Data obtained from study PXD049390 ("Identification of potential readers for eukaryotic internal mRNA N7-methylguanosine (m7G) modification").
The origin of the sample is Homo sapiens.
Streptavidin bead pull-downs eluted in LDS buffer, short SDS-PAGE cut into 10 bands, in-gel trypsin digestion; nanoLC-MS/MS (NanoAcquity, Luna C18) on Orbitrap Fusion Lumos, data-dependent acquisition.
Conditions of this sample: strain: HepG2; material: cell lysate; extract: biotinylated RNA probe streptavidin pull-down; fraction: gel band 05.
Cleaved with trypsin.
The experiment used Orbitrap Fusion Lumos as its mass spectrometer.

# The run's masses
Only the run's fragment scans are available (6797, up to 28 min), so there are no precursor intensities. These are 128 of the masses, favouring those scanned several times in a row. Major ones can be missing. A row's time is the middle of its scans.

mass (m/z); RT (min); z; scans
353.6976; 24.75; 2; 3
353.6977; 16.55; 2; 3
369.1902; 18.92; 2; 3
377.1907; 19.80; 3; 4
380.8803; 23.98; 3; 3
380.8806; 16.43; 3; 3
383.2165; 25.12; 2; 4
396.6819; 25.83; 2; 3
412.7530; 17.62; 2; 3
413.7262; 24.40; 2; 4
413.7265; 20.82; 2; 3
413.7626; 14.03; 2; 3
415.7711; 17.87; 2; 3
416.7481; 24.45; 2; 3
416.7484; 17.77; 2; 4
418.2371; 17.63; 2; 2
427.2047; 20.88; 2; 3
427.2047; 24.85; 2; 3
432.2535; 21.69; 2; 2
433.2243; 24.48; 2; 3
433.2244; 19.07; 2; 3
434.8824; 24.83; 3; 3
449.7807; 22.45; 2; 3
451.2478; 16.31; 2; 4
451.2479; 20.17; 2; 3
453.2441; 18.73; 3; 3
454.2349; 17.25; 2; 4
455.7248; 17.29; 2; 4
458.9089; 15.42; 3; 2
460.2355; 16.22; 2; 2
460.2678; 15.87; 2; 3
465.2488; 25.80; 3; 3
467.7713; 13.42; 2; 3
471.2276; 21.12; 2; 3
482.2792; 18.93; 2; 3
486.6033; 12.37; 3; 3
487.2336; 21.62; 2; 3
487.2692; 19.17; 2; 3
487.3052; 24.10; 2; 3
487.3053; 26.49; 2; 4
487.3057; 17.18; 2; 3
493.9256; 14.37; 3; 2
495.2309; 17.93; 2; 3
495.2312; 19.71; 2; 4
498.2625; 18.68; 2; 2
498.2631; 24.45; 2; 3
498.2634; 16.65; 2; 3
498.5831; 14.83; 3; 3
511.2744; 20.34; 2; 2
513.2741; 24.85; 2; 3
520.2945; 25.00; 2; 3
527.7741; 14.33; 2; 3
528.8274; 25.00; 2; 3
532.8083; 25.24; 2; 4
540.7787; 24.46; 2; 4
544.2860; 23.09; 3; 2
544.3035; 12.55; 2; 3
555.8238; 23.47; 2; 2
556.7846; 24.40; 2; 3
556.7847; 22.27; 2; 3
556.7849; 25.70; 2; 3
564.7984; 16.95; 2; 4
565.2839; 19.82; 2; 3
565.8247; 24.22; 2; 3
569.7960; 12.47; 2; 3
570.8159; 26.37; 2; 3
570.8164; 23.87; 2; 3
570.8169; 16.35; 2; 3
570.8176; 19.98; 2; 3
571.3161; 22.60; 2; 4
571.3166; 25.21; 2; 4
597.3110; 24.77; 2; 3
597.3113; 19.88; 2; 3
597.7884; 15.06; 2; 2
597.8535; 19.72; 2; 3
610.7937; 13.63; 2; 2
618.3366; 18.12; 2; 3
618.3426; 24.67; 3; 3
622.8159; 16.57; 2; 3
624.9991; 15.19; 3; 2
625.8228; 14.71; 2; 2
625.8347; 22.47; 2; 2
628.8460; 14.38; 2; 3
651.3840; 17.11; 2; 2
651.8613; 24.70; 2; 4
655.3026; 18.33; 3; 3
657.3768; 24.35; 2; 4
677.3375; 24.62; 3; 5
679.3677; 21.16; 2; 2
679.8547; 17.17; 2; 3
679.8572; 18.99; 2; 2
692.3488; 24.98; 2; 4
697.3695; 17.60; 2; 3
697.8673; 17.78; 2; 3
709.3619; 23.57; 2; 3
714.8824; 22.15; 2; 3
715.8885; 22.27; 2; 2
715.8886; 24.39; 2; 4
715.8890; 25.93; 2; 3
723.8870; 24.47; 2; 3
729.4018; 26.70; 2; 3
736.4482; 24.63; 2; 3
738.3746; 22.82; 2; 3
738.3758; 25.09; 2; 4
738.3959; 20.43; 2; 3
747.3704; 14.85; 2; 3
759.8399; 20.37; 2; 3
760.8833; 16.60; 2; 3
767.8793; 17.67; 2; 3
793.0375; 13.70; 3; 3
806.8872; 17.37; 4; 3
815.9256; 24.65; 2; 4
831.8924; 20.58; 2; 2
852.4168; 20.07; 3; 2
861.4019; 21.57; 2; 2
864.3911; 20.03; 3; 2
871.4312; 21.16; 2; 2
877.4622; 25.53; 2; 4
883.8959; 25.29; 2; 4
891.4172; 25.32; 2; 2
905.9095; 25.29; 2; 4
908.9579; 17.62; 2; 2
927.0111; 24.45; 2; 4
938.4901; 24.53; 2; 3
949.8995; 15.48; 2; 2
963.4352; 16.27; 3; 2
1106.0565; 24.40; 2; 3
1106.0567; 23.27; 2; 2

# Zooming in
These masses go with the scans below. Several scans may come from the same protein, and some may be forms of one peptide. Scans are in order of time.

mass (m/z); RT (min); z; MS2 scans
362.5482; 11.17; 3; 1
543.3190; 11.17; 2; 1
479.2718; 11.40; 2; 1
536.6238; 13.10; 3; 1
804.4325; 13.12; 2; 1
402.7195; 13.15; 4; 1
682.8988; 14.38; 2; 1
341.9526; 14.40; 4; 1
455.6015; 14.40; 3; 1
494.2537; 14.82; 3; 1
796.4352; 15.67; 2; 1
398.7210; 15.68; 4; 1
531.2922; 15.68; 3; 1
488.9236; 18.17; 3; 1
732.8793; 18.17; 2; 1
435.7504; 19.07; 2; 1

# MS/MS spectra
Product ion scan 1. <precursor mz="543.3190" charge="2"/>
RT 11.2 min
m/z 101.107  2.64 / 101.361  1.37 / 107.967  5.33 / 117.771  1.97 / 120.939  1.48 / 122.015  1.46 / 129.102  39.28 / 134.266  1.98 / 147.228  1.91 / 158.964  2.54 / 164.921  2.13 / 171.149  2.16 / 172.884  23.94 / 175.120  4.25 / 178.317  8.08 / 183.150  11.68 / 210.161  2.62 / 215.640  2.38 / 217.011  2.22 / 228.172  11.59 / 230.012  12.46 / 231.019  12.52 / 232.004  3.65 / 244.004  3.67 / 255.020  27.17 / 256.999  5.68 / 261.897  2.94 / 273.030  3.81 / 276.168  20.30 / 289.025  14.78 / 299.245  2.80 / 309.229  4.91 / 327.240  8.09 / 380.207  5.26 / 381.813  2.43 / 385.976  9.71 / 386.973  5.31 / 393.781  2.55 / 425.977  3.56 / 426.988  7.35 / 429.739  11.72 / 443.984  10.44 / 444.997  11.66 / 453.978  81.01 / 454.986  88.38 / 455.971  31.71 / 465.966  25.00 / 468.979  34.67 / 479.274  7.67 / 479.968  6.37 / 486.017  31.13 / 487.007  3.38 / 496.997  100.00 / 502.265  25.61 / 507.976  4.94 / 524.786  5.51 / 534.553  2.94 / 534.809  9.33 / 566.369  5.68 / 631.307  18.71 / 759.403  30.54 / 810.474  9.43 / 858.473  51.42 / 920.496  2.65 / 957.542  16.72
What each peak is:
| m/z | ion |
|---|---|
| 175.120 | y1 |
| 276.168 | y2 |
| 502.265 | y4 |
| 631.307 | y5 |
| 759.403 | y6 |
| 380.207 | y6++ |
| 858.473 | y7 |
| 429.739 | y7++ |
| 957.542 | y8 |
| 479.274 | y8++ |
| 228.172 | b2 |
| 327.240 | b3 |
| 810.474 | b7 |
| 210.161 | b2-H2O |
| 309.229 | b3-H2O |
| 566.369 | b5-H2O |
| 101.107 | a1 |
| 299.245 | a3 |
| 534.809 | p-NH3++ |
Interpretation: KVVKEPETR
Probability: 99%
Alternative assignments: nothing close

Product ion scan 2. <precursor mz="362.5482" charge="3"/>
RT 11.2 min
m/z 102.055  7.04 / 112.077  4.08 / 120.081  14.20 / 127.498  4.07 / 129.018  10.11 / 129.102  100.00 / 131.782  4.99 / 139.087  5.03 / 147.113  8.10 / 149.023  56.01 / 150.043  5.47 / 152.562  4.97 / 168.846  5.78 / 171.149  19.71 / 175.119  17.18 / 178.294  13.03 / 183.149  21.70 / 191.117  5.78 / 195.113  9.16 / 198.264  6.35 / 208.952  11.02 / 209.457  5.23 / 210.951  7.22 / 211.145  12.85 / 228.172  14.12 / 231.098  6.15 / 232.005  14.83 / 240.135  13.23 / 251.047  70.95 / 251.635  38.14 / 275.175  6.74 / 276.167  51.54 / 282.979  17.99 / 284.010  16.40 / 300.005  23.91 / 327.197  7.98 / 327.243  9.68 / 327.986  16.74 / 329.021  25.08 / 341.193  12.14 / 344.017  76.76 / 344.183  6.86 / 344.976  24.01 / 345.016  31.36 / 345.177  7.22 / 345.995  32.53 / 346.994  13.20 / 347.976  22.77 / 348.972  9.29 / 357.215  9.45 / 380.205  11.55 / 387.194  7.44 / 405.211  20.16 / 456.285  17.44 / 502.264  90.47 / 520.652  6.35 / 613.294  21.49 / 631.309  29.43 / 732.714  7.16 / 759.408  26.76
Same neutral mass as scan 1, in a different charge state and at about the same time. Recurring here: that scan's b2, b3, y1, y2, y4, y5, y6 and y6++.
What each peak is:
| m/z | ion |
|---|---|
| 175.119 | y1 |
| 276.167 | y2 |
| 405.211 | y3 |
| 502.264 | y4 |
| 251.635 | y4++ |
| 631.309 | y5 |
| 759.408 | y6 |
| 380.205 | y6++ |
| 228.172 | b2 |
| 327.243 | b3 |
| 387.194 | y3-H2O |
| 613.294 | y5-H2O |
| 211.145 | b2-NH3 |
| 357.215 | int(VKE) |
| 456.285 | int(VVKE) |
| 102.055 | imm(E) |
Interpretation: KVVKEPETR
Probability: 99%
Alternative assignments: nothing close

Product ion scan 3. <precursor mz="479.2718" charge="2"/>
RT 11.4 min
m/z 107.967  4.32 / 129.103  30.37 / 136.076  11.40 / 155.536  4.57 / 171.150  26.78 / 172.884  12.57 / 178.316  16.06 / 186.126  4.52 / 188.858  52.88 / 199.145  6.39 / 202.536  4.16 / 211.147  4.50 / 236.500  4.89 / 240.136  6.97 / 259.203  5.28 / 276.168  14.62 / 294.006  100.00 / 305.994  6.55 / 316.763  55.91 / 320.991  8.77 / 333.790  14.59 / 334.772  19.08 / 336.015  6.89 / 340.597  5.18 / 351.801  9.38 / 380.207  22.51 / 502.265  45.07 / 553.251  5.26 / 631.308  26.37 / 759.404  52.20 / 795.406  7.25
Against scan 2, this peptide measures about 128.09 Da lighter. The peaks in common include that scan's y2, y4, y5, y6 and y6++. Moved by the same mass: scan 2's b3 to 199.145 (b2 here).
What each peak is:
| m/z | ion |
|---|---|
| 276.168 | y2 |
| 502.265 | y4 |
| 631.308 | y5 |
| 759.404 | y6 |
| 380.207 | y6++ |
| 199.145 | b2 |
| 171.150 | a2 |
Interpretation: VVKEPETR
Probability: 99%
Alternative assignments: nothing close

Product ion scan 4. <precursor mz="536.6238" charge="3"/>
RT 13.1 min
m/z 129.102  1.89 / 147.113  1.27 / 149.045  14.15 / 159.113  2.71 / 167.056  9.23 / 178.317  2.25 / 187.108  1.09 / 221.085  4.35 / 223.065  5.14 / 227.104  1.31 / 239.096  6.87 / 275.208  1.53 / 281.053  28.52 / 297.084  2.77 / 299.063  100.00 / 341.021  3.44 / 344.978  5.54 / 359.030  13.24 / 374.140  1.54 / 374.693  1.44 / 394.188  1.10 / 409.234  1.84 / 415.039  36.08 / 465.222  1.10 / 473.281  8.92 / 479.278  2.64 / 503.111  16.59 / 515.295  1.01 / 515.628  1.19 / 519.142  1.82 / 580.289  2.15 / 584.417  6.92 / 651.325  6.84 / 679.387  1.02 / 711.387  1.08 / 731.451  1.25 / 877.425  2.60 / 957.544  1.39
What each peak is:
| m/z | ion |
|---|---|
| 147.113 | y1 |
| 275.208 | y2 |
| 584.417 | y5 |
| 731.451 | y6 |
| 957.544 | y8 |
| 479.278 | y8++ |
| 711.387 | y13++ |
| 187.108 | b2 |
| 580.289 | b6 |
| 651.325 | b7 |
| 374.693 | b8++ |
| 877.425 | b9 |
| 129.102 | y1-H2O |
| 679.387 | y13-CH4SO++ |
| 159.113 | a2 |
| 515.295 | p-CH4SO+++ |
| 515.628 | p-CH4SO+++ M+1 |
Interpretation: SVAHGQAPEM(+15.99)PLVKK
Probability: 90%
Alternative assignments: nothing close

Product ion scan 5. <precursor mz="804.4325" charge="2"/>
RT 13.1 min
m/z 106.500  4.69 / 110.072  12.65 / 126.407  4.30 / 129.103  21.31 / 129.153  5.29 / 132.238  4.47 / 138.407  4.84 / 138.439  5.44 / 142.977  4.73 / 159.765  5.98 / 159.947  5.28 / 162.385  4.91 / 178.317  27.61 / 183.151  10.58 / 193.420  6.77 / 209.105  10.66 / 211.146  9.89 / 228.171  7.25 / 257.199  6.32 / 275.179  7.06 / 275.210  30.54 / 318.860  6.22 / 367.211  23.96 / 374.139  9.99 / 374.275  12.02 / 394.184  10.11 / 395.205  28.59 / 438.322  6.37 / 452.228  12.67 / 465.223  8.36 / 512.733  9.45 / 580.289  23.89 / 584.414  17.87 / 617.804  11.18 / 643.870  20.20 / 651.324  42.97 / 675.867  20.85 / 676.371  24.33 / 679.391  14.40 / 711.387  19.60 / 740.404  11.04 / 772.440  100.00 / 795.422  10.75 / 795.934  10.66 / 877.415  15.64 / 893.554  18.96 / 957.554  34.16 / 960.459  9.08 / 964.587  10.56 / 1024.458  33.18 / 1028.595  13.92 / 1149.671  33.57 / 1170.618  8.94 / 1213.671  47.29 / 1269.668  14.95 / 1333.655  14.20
The same neutral mass as scan 4, in a different charge state and at about the same time. The peaks in common include that scan's b6, b7, b9, y2, y5, y8 and y13++.
What each peak is:
| m/z | ion |
|---|---|
| 275.210 | y2 |
| 374.275 | y3 |
| 584.414 | y5 |
| 957.554 | y8 |
| 1028.595 | y9 |
| 1213.671 | y11 |
| 675.867 | y12++ |
| 711.387 | y13++ |
| 395.205 | b4 |
| 452.228 | b5 |
| 580.289 | b6 |
| 651.324 | b7 |
| 877.415 | b9 |
| 1024.458 | b10 |
| 512.733 | b10++ |
| 617.804 | b12++ |
| 1333.655 | b13 |
| 129.103 | y1-H2O |
| 257.199 | y2-H2O |
| 893.554 | y8-CH4SO |
| 964.587 | y9-CH4SO |
| 1149.671 | y11-CH4SO |
| 643.870 | y12-CH4SO++ |
| 679.391 | y13-CH4SO++ |
| 960.459 | b10-CH4SO |
| 1269.668 | b13-CH4SO |
| 367.211 | a4 |
| 772.440 | p-CH4SO++ |
| 795.422 | p-H2O++ |
| 795.934 | p-NH3++ |
| 183.151 | int(PL-CO) |
| 209.105 | int(AH) |
| 211.146 | int(PL) |
| 228.171 | int(VK) |
| 374.139 | int(PEM(+15.99)) |
| 394.184 | int(AHGQ) |
| 110.072 | imm(H) |
| 676.371 | y12++ M+1 |
Interpretation: SVAHGQAPEM(+15.99)PLVKK
Probability: 99%
Alternative assignments: nothing close

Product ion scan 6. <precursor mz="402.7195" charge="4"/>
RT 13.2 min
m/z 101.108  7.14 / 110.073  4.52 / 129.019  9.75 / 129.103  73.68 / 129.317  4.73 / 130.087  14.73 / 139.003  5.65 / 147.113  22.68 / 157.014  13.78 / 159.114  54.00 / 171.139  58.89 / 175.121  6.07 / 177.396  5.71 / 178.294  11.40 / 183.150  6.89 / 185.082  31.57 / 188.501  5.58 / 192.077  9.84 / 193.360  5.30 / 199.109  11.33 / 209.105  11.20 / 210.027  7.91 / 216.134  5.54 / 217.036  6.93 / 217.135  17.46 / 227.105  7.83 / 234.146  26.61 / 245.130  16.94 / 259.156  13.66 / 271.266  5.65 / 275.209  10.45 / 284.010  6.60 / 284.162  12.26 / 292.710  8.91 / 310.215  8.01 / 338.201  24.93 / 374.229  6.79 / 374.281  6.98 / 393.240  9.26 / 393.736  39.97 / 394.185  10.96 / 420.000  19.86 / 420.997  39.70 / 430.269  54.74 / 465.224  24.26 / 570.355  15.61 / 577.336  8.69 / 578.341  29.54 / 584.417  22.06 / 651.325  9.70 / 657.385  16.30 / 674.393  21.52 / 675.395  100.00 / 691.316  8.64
The same neutral mass as scan 4, in a different charge state and at about the same time. The peaks in common include that scan's b7, y1, y2 and y5.
What each peak is:
| m/z | ion |
|---|---|
| 147.113 | y1 |
| 275.209 | y2 |
| 374.281 | y3 |
| 584.417 | y5 |
| 292.710 | y5++ |
| 651.325 | b7 |
| 129.103 | y1-H2O |
| 130.087 | y1-NH3 |
| 159.114 | a2 |
| 101.108 | imm(K) |
| 110.073 | imm(H) |
Interpretation: SVAHGQAPEM(+15.99)PLVKK
Probability: 90%
Alternative assignments: nothing close

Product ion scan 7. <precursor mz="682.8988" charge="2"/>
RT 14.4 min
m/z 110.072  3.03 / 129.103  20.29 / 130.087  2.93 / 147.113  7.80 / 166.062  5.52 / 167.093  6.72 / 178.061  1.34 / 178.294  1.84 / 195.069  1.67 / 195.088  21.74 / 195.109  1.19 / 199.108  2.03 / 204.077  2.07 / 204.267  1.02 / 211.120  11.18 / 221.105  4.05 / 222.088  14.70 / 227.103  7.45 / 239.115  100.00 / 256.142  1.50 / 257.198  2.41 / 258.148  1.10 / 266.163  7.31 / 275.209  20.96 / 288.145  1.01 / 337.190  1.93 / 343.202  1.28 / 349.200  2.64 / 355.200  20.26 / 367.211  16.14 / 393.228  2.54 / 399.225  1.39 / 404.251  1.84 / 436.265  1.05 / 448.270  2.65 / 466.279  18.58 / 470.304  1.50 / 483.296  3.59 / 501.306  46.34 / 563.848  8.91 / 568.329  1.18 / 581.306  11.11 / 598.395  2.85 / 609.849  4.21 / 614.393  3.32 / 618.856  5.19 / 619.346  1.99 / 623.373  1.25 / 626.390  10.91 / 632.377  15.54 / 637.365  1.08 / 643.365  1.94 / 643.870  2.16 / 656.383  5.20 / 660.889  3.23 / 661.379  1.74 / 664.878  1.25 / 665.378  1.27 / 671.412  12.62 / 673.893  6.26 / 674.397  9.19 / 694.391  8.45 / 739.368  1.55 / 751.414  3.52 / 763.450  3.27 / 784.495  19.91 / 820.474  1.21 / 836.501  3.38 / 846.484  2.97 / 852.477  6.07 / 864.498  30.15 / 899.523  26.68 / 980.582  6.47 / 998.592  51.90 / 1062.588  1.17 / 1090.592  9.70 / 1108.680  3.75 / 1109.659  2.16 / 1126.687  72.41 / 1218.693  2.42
What each peak is:
| m/z | ion |
|---|---|
| 147.113 | y1 |
| 275.209 | y2 |
| 404.251 | y3 |
| 501.306 | y4 |
| 614.393 | y5 |
| 671.412 | y6 |
| 784.495 | y7 |
| 899.523 | y8 |
| 998.592 | y9 |
| 1126.687 | y10 |
| 563.848 | y10++ |
| 632.377 | y11++ |
| 239.115 | b2 |
| 367.211 | b3 |
| 466.279 | b4 |
| 581.306 | b5 |
| 694.391 | b6 |
| 751.414 | b7 |
| 864.498 | b8 |
| 1090.592 | b10 |
| 1218.693 | b11 |
| 609.849 | b11++ |
| 129.103 | y1-H2O |
| 130.087 | y1-NH3 |
| 257.198 | y2-H2O |
| 483.296 | y4-H2O |
| 980.582 | y9-H2O |
| 1108.680 | y10-H2O |
| 1109.659 | y10-NH3 |
| 623.373 | y11-H2O++ |
| 221.105 | b2-H2O |
| 349.200 | b3-H2O |
| 448.270 | b4-H2O |
| 846.484 | b8-H2O |
| 211.120 | a2 |
| 836.501 | a8 |
| 673.893 | p-H2O++ |
| 199.108 | int(PE-CO) |
| 227.103 | int(PE) |
| 258.148 | int(EK) |
| 266.163 | int(HK) |
| 337.190 | int(PEK-H2O) |
| 355.200 | int(PEK) |
| 399.225 | int(DLGL) |
| 110.072 | imm(H) |
| 674.397 | p-H2O++ M+1 |
Interpretation: THKVDLGLPEKK
Probability: 99%
Alternative assignments: nothing close

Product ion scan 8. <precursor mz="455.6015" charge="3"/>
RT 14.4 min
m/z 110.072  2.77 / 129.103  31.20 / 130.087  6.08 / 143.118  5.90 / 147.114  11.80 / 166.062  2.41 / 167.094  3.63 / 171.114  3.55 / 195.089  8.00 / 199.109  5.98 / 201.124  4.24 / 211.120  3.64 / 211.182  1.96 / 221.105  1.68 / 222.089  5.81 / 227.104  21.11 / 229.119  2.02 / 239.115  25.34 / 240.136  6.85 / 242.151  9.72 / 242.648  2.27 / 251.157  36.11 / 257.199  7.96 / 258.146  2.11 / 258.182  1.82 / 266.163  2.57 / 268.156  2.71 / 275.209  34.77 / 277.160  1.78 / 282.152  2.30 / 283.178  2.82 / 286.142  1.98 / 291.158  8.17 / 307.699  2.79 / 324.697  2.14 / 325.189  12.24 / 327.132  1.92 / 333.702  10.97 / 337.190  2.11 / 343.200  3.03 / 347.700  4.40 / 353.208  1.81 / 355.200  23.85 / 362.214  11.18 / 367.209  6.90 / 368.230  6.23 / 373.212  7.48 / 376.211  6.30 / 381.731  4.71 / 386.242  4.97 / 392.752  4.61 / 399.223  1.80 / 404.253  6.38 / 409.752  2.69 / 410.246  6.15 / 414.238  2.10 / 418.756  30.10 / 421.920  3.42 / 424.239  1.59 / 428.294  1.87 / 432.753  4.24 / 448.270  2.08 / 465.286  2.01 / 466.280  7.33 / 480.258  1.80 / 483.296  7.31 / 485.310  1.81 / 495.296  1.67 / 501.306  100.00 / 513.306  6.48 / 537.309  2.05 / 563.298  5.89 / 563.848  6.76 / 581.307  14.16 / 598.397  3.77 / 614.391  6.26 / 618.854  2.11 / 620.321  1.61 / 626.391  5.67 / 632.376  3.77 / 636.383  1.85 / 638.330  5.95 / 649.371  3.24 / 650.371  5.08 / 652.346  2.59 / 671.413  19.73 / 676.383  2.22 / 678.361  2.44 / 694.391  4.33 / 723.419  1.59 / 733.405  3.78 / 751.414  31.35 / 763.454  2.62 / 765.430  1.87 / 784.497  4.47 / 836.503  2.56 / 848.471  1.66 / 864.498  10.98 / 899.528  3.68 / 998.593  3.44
Same neutral mass as scan 7, in a different charge state and at about the same time. The peaks in common include scan 7's y4, y5, y6, y7, y8, y9, y10++ and y11++.
What each peak is:
| m/z | ion |
|---|---|
| 147.114 | y1 |
| 275.209 | y2 |
| 404.253 | y3 |
| 501.306 | y4 |
| 251.157 | y4++ |
| 614.391 | y5 |
| 307.699 | y5++ |
| 671.413 | y6 |
| 784.497 | y7 |
| 392.752 | y7++ |
| 899.528 | y8 |
| 998.593 | y9 |
| 563.848 | y10++ |
| 632.376 | y11++ |
| 421.920 | y11+++ |
| 239.115 | b2 |
| 367.209 | b3 |
| 466.280 | b4 |
| 581.307 | b5 |
| 291.158 | b5++ |
| 694.391 | b6 |
| 347.700 | b6++ |
| 751.414 | b7 |
| 376.211 | b7++ |
| 864.498 | b8 |
| 432.753 | b8++ |
| 129.103 | y1-H2O |
| 130.087 | y1-NH3 |
| 257.199 | y2-H2O |
| 258.182 | y2-NH3 |
| 386.242 | y3-H2O |
| 483.296 | y4-H2O |
| 242.151 | y4-H2O++ |
| 221.105 | b2-H2O |
| 448.270 | b4-H2O |
| 563.298 | b5-H2O |
| 282.152 | b5-H2O++ |
| 676.383 | b6-H2O |
| 733.405 | b7-H2O |
| 424.239 | b8-NH3++ |
| 211.120 | a2 |
| 723.419 | a7 |
| 836.503 | a8 |
| 143.118 | int(LG-CO) |
| 171.114 | int(LG) |
| 199.109 | int(PE-CO) |
| 201.124 | int(DL-CO) |
| 227.104 | int(PE) |
| 229.119 | int(DL) |
| 240.136 | int(EK-H2O) |
| 258.146 | int(EK) |
| 266.163 | int(HK) |
| 286.142 | int(DLG) |
| 337.190 | int(PEK-H2O) |
| 343.200 | int(KVD) |
| 355.200 | int(PEK) |
| 399.223 | int(DLGL) |
| 480.258 | int(HKVD) |
| 110.072 | imm(H) |
Interpretation: THKVDLGLPEKK
Probability: 99%
Alternative assignments: nothing close

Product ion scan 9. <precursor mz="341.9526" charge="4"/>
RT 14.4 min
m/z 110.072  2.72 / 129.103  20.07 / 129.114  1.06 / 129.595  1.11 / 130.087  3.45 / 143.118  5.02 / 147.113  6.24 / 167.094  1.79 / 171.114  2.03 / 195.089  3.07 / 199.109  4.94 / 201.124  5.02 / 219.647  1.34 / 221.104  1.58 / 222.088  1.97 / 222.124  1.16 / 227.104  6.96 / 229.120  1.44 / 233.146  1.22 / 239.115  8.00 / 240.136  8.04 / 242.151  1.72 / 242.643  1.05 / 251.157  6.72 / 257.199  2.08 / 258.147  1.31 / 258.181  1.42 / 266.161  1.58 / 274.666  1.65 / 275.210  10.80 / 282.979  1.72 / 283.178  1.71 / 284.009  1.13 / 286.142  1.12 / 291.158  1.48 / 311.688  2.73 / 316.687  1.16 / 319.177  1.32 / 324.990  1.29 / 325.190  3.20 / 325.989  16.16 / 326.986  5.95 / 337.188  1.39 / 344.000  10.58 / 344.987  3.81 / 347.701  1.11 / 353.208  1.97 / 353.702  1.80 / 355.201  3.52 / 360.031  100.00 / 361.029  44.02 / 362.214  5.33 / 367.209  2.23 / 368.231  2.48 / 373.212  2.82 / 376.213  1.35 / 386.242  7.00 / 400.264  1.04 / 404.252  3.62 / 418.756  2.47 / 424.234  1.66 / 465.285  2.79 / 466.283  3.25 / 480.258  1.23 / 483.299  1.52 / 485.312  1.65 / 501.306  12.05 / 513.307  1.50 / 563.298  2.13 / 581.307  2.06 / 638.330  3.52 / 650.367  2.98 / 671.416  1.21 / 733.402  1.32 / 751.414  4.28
The same neutral mass as scan 8, at another charge and at about the same time. Recurring here: scan 8's b7, b7++, y1, y2, y3, y4, y4++ and y6.
What each peak is:
| m/z | ion |
|---|---|
| 147.113 | y1 |
| 275.210 | y2 |
| 404.252 | y3 |
| 501.306 | y4 |
| 251.157 | y4++ |
| 671.416 | y6 |
| 239.115 | b2 |
| 367.209 | b3 |
| 466.283 | b4 |
| 581.307 | b5 |
| 291.158 | b5++ |
| 347.701 | b6++ |
| 751.414 | b7 |
| 376.213 | b7++ |
| 129.103 | y1-H2O |
| 130.087 | y1-NH3 |
| 257.199 | y2-H2O |
| 258.181 | y2-NH3 |
| 129.595 | y2-NH3++ |
| 386.242 | y3-H2O |
| 483.299 | y4-H2O |
| 242.151 | y4-H2O++ |
| 242.643 | y4-NH3++ |
| 221.104 | b2-H2O |
| 563.298 | b5-H2O |
| 733.402 | b7-H2O |
| 286.142 | int(DLG) |
| 337.188 | int(PEK-H2O) |
| 355.201 | int(PEK) |
| 480.258 | int(HKVD) |
| 110.072 | imm(H) |
Interpretation: THKVDLGLPEKK
Probability: 99%
Alternative assignments: nothing close

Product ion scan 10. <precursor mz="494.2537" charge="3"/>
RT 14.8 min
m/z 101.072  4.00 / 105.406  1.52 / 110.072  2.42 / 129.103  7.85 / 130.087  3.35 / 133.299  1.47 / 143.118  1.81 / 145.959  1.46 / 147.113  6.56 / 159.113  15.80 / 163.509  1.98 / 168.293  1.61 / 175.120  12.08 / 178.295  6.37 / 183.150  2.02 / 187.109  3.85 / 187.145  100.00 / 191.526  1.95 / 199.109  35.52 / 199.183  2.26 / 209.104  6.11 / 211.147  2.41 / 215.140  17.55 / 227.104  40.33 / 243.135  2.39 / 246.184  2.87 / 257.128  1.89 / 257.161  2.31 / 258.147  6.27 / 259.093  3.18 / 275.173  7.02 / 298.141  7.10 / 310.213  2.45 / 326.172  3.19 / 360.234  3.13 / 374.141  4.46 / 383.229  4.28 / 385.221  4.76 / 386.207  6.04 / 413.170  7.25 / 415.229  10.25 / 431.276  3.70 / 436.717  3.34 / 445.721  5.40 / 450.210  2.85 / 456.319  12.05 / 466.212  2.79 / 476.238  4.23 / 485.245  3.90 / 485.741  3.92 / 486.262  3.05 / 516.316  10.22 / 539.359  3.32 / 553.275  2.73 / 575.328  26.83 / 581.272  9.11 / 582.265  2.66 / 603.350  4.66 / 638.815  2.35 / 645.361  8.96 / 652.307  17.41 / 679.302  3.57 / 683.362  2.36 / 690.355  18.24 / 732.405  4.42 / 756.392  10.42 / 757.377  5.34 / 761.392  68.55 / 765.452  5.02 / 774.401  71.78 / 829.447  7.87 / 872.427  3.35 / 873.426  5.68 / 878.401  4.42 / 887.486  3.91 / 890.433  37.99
What each peak is:
| m/z | ion |
|---|---|
| 147.113 | y1 |
| 246.184 | y2 |
| 456.319 | y4 |
| 603.350 | y5 |
| 732.405 | y6 |
| 829.447 | y7 |
| 415.229 | y7++ |
| 187.109 | b2 |
| 258.147 | b3 |
| 581.272 | b6 |
| 652.307 | b7 |
| 878.401 | b9 |
| 129.103 | y1-H2O |
| 130.087 | y1-NH3 |
| 539.359 | y5-CH4SO |
| 765.452 | y7-CH4SO |
| 383.229 | y7-CH4SO++ |
| 638.815 | y12-H2O++ |
| 159.113 | a2 |
| 553.275 | a6 |
| 110.072 | imm(H) |
Interpretation: SVAHGQ(+0.98)APEM(+15.99)PLVK
Probability: 95%
Alternative assignments: nothing close

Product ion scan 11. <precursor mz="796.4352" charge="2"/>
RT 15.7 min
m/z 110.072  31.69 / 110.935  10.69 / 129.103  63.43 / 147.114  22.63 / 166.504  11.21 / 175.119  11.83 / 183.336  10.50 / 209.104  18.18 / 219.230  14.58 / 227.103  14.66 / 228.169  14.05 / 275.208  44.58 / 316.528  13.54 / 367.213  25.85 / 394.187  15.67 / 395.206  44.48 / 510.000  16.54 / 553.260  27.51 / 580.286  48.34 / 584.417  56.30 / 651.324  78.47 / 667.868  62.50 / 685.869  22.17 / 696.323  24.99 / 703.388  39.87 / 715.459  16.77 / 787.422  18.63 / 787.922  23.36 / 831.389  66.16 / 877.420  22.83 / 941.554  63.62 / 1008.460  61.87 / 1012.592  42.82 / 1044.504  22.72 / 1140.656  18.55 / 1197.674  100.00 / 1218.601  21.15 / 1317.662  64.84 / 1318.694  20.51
Against scan 6, this peptide measures about 15.99 Da lighter. Recurring here: that scan's b7, y1, y2 and y5.
What each peak is:
| m/z | ion |
|---|---|
| 147.114 | y1 |
| 275.208 | y2 |
| 584.417 | y5 |
| 715.459 | y6 |
| 941.554 | y8 |
| 1012.592 | y9 |
| 1140.656 | y10 |
| 1197.674 | y11 |
| 667.868 | y12++ |
| 703.388 | y13++ |
| 395.206 | b4 |
| 580.286 | b6 |
| 651.324 | b7 |
| 877.420 | b9 |
| 1008.460 | b10 |
| 553.260 | b11++ |
| 1218.601 | b12 |
| 1317.662 | b13 |
| 129.103 | y1-H2O |
| 367.213 | a4 |
| 787.922 | p-NH3++ |
| 209.104 | int(AH) |
| 227.103 | int(PE) |
| 394.187 | int(AHGQ) |
| 110.072 | imm(H) |
Interpretation: SVAHGQAPEMPLVKK
Probability: 99%
Alternative assignments: nothing close

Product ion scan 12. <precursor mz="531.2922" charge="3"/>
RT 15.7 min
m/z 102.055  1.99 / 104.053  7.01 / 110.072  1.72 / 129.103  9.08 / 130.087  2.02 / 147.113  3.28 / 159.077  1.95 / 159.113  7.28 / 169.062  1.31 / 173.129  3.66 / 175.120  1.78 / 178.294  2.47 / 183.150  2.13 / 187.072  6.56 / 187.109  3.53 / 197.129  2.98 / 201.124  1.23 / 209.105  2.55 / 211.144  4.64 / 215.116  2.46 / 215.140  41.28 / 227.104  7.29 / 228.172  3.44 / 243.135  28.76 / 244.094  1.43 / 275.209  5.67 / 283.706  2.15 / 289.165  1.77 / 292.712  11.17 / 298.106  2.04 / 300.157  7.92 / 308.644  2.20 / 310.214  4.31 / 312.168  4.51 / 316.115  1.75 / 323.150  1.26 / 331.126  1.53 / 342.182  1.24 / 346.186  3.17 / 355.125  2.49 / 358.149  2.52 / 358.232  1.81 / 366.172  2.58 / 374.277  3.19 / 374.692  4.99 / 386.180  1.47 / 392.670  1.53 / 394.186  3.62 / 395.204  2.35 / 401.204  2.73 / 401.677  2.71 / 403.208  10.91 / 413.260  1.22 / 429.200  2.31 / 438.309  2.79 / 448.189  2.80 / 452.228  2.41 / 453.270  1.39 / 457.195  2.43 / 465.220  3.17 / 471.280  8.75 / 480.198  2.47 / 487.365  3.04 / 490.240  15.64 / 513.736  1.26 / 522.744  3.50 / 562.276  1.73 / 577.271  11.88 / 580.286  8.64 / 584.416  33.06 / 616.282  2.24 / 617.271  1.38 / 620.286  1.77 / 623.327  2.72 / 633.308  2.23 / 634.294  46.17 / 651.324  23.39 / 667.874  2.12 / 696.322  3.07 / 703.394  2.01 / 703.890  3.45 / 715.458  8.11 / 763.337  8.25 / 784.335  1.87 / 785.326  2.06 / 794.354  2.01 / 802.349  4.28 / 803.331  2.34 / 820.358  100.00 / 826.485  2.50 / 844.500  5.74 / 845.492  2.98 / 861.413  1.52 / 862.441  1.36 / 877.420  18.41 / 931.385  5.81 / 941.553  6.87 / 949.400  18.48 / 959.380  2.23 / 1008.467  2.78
The same neutral mass as scan 11, in a different charge state and at about the same time. Shared peaks include scan 11's b10, y1, y2, y5, y6, y8, y12++ and y13++.
What each peak is:
| m/z | ion |
|---|---|
| 147.113 | y1 |
| 275.209 | y2 |
| 374.277 | y3 |
| 487.365 | y4 |
| 584.416 | y5 |
| 292.712 | y5++ |
| 715.458 | y6 |
| 358.232 | y6++ |
| 844.500 | y7 |
| 941.553 | y8 |
| 471.280 | y8++ |
| 667.874 | y12++ |
| 703.394 | y13++ |
| 187.109 | b2 |
| 395.204 | b4 |
| 452.228 | b5 |
| 580.286 | b6 |
| 651.324 | b7 |
| 374.692 | b8++ |
| 877.420 | b9 |
| 1008.467 | b10 |
| 129.103 | y1-H2O |
| 130.087 | y1-NH3 |
| 826.485 | y7-H2O |
| 562.276 | b6-H2O |
| 633.308 | b7-H2O |
| 634.294 | b7-NH3 |
| 159.113 | a2 |
| 623.327 | a7 |
| 310.214 | int(PLV) |
| 323.150 | int(HGQ) |
| 394.186 | int(AHGQ) |
| 438.309 | int(PLVK) |
| 102.055 | imm(E) |
| 104.053 | imm(M) |
| 110.072 | imm(H) |
Interpretation: SVAHGQAPEMPLVKK
Probability: 99%
Alternative assignments: nothing close

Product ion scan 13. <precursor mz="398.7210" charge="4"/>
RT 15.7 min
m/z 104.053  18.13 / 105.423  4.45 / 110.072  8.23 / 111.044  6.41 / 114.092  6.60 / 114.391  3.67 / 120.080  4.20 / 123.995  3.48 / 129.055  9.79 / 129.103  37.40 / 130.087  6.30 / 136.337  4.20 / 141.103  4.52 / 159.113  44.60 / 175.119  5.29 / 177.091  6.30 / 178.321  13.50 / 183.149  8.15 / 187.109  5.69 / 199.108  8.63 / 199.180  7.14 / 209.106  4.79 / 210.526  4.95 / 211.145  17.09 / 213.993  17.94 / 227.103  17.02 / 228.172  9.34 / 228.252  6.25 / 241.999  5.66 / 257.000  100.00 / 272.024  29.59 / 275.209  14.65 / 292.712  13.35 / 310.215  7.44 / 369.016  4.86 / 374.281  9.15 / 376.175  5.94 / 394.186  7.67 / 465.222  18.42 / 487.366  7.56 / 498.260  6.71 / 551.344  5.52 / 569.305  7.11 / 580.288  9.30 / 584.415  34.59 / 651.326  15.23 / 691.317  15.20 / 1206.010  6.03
The same neutral mass as scan 12, at another charge and at about the same time. Recurring here: that scan's b2, b6, b7, y2, y3, y4, y5 and y5++.
What each peak is:
| m/z | ion |
|---|---|
| 275.209 | y2 |
| 374.281 | y3 |
| 487.366 | y4 |
| 584.415 | y5 |
| 292.712 | y5++ |
| 187.109 | b2 |
| 580.288 | b6 |
| 651.326 | b7 |
| 129.103 | y1-H2O |
| 130.087 | y1-NH3 |
| 159.113 | a2 |
| 310.215 | int(PLV) |
| 394.186 | int(AHGQ) |
| 104.053 | imm(M) |
| 110.072 | imm(H) |
Interpretation: SVAHGQAPEMPLVKK
Probability: 99%
Alternative assignments: nothing close

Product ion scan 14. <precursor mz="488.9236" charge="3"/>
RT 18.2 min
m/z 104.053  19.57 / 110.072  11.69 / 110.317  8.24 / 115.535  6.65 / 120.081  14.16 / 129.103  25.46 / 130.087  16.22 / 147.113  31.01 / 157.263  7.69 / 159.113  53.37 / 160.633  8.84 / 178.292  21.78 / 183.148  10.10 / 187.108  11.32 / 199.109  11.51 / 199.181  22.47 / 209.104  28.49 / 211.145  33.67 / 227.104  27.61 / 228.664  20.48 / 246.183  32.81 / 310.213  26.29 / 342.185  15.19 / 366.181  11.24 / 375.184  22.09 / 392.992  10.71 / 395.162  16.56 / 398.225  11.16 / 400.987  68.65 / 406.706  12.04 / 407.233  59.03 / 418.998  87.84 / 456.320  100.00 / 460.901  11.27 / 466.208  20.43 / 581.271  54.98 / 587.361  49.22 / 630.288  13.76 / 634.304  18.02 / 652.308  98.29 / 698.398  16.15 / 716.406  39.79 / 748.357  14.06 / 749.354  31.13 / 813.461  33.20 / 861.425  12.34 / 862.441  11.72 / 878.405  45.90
Relative to scan 10, this peptide measures about 15.99 Da lighter. The peaks in common include that scan's b2, b6, b7, b9, y1, y2 and y4. Shifted by that mass, divided by the ion's charge: scan 10's y5 to 587.361, y6 to 716.406, y7 to 813.461, y7++ to 407.233.
What each peak is:
| m/z | ion |
|---|---|
| 147.113 | y1 |
| 246.183 | y2 |
| 456.320 | y4 |
| 228.664 | y4++ |
| 587.361 | y5 |
| 716.406 | y6 |
| 813.461 | y7 |
| 407.233 | y7++ |
| 187.108 | b2 |
| 581.271 | b6 |
| 652.308 | b7 |
| 749.354 | b8 |
| 375.184 | b8++ |
| 878.405 | b9 |
| 129.103 | y1-H2O |
| 130.087 | y1-NH3 |
| 698.398 | y6-H2O |
| 398.225 | y7-H2O++ |
| 634.304 | b7-H2O |
| 366.181 | b8-H2O++ |
| 159.113 | a2 |
| 183.148 | int(PL-CO) |
| 199.109 | int(PE-CO) |
| 209.104 | int(AH) |
| 211.145 | int(PL) |
| 227.104 | int(PE) |
| 310.213 | int(PLV) |
| 342.185 | int(MPL) |
| 104.053 | imm(M) |
| 110.072 | imm(H) |
Interpretation: SVAHGQ(+0.98)APEMPLVK
Probability: 95%
Alternative assignments: nothing close

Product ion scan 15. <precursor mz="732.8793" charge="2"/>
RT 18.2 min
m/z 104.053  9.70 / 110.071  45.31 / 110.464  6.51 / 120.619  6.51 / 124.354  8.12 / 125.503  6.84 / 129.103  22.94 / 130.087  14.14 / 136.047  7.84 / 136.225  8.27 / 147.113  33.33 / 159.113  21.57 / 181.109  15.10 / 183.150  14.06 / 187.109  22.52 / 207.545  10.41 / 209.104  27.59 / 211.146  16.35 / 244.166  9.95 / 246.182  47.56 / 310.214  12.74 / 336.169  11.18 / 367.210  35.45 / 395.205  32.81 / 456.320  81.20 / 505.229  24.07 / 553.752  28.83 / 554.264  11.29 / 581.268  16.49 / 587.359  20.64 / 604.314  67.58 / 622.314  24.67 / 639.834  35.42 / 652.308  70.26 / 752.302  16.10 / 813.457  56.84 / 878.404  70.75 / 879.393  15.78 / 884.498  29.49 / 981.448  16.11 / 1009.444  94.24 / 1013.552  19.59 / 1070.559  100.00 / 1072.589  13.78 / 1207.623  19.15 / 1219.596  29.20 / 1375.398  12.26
The same neutral mass as scan 14, at another charge and at about the same time. The peaks in common include that scan's b6, b7, b9, y1, y2, y4, y5 and y7.
What each peak is:
| m/z | ion |
|---|---|
| 147.113 | y1 |
| 246.182 | y2 |
| 456.320 | y4 |
| 587.359 | y5 |
| 813.457 | y7 |
| 884.498 | y8 |
| 1070.559 | y10 |
| 1207.623 | y11 |
| 604.314 | y11++ |
| 639.834 | y12++ |
| 187.109 | b2 |
| 395.205 | b4 |
| 581.268 | b6 |
| 652.308 | b7 |
| 878.404 | b9 |
| 1009.444 | b10 |
| 505.229 | b10++ |
| 553.752 | b11++ |
| 1219.596 | b12 |
| 129.103 | y1-H2O |
| 130.087 | y1-NH3 |
| 159.113 | a2 |
| 367.210 | a4 |
| 981.448 | a10 |
| 181.109 | int(AH-CO) |
| 183.150 | int(PL-CO) |
| 209.104 | int(AH) |
| 211.146 | int(PL) |
| 310.214 | int(PLV) |
| 104.053 | imm(M) |
| 110.071 | imm(H) |
Interpretation: SVAHGQ(+0.98)APEMPLVK
Probability: 99%
Alternative assignments: nothing close

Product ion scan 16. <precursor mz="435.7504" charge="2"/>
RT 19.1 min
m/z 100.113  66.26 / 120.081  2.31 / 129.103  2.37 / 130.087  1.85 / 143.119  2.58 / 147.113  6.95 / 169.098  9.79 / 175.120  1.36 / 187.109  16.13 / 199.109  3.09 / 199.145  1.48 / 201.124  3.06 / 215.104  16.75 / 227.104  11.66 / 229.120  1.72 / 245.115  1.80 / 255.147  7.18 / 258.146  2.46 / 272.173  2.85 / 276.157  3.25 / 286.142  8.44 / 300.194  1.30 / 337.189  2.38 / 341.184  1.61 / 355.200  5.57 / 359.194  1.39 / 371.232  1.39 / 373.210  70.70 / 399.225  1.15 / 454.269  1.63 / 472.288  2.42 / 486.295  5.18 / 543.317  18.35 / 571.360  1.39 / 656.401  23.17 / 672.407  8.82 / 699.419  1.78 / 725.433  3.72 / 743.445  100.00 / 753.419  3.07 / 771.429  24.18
What each peak is:
| m/z | ion |
|---|---|
| 147.113 | y1 |
| 276.157 | y2 |
| 373.210 | y3 |
| 486.295 | y4 |
| 543.317 | y5 |
| 656.401 | y6 |
| 771.429 | y7 |
| 215.104 | b2 |
| 129.103 | y1-H2O |
| 130.087 | y1-NH3 |
| 258.146 | y2-H2O |
| 355.200 | y3-H2O |
| 753.419 | y7-H2O |
| 187.109 | a2 |
| 300.194 | a3 |
| 199.109 | int(PE-CO) |
| 201.124 | int(DL-CO) |
| 227.104 | int(PE) |
| 229.120 | int(DL) |
| 286.142 | int(DLG) |
| 399.225 | int(DLGL) |
Interpretation: VDLGLPEK
Probability: 99%
Alternative assignments: nothing close

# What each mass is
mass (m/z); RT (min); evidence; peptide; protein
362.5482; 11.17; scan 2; KVVKEPETR; KNOP1
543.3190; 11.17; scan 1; KVVKEPETR; KNOP1
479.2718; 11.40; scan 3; VVKEPETR; KNOP1
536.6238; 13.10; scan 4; SVAHGQAPEM(+15.99)PLVKK; KNOP1
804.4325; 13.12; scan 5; SVAHGQAPEM(+15.99)PLVKK; KNOP1
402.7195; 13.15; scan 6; SVAHGQAPEM(+15.99)PLVKK; KNOP1
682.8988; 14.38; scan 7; THKVDLGLPEKK; KNOP1
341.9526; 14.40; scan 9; THKVDLGLPEKK; KNOP1
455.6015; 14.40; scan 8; THKVDLGLPEKK; KNOP1
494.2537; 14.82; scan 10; SVAHGQ(+0.98)APEM(+15.99)PLVK; KNOP1
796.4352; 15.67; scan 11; SVAHGQAPEMPLVKK; KNOP1
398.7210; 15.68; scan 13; SVAHGQAPEMPLVKK; KNOP1
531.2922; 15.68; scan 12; SVAHGQAPEMPLVKK; KNOP1
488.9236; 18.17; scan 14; SVAHGQ(+0.98)APEMPLVK; KNOP1
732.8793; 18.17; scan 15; SVAHGQ(+0.98)APEMPLVK; KNOP1
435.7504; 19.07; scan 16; VDLGLPEK; KNOP1

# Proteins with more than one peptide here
- Scans 1, 2, 3, 4, 5, 6, 7, 8, 9, 10, 11, 12, 13, 14, 15 and 16: 6 peptides of Lysine-rich nucleolar protein 1 (KNOP1, Q1ED39). These scans cover residues 5-16, 20-28 and 52-66 of its 458 residues.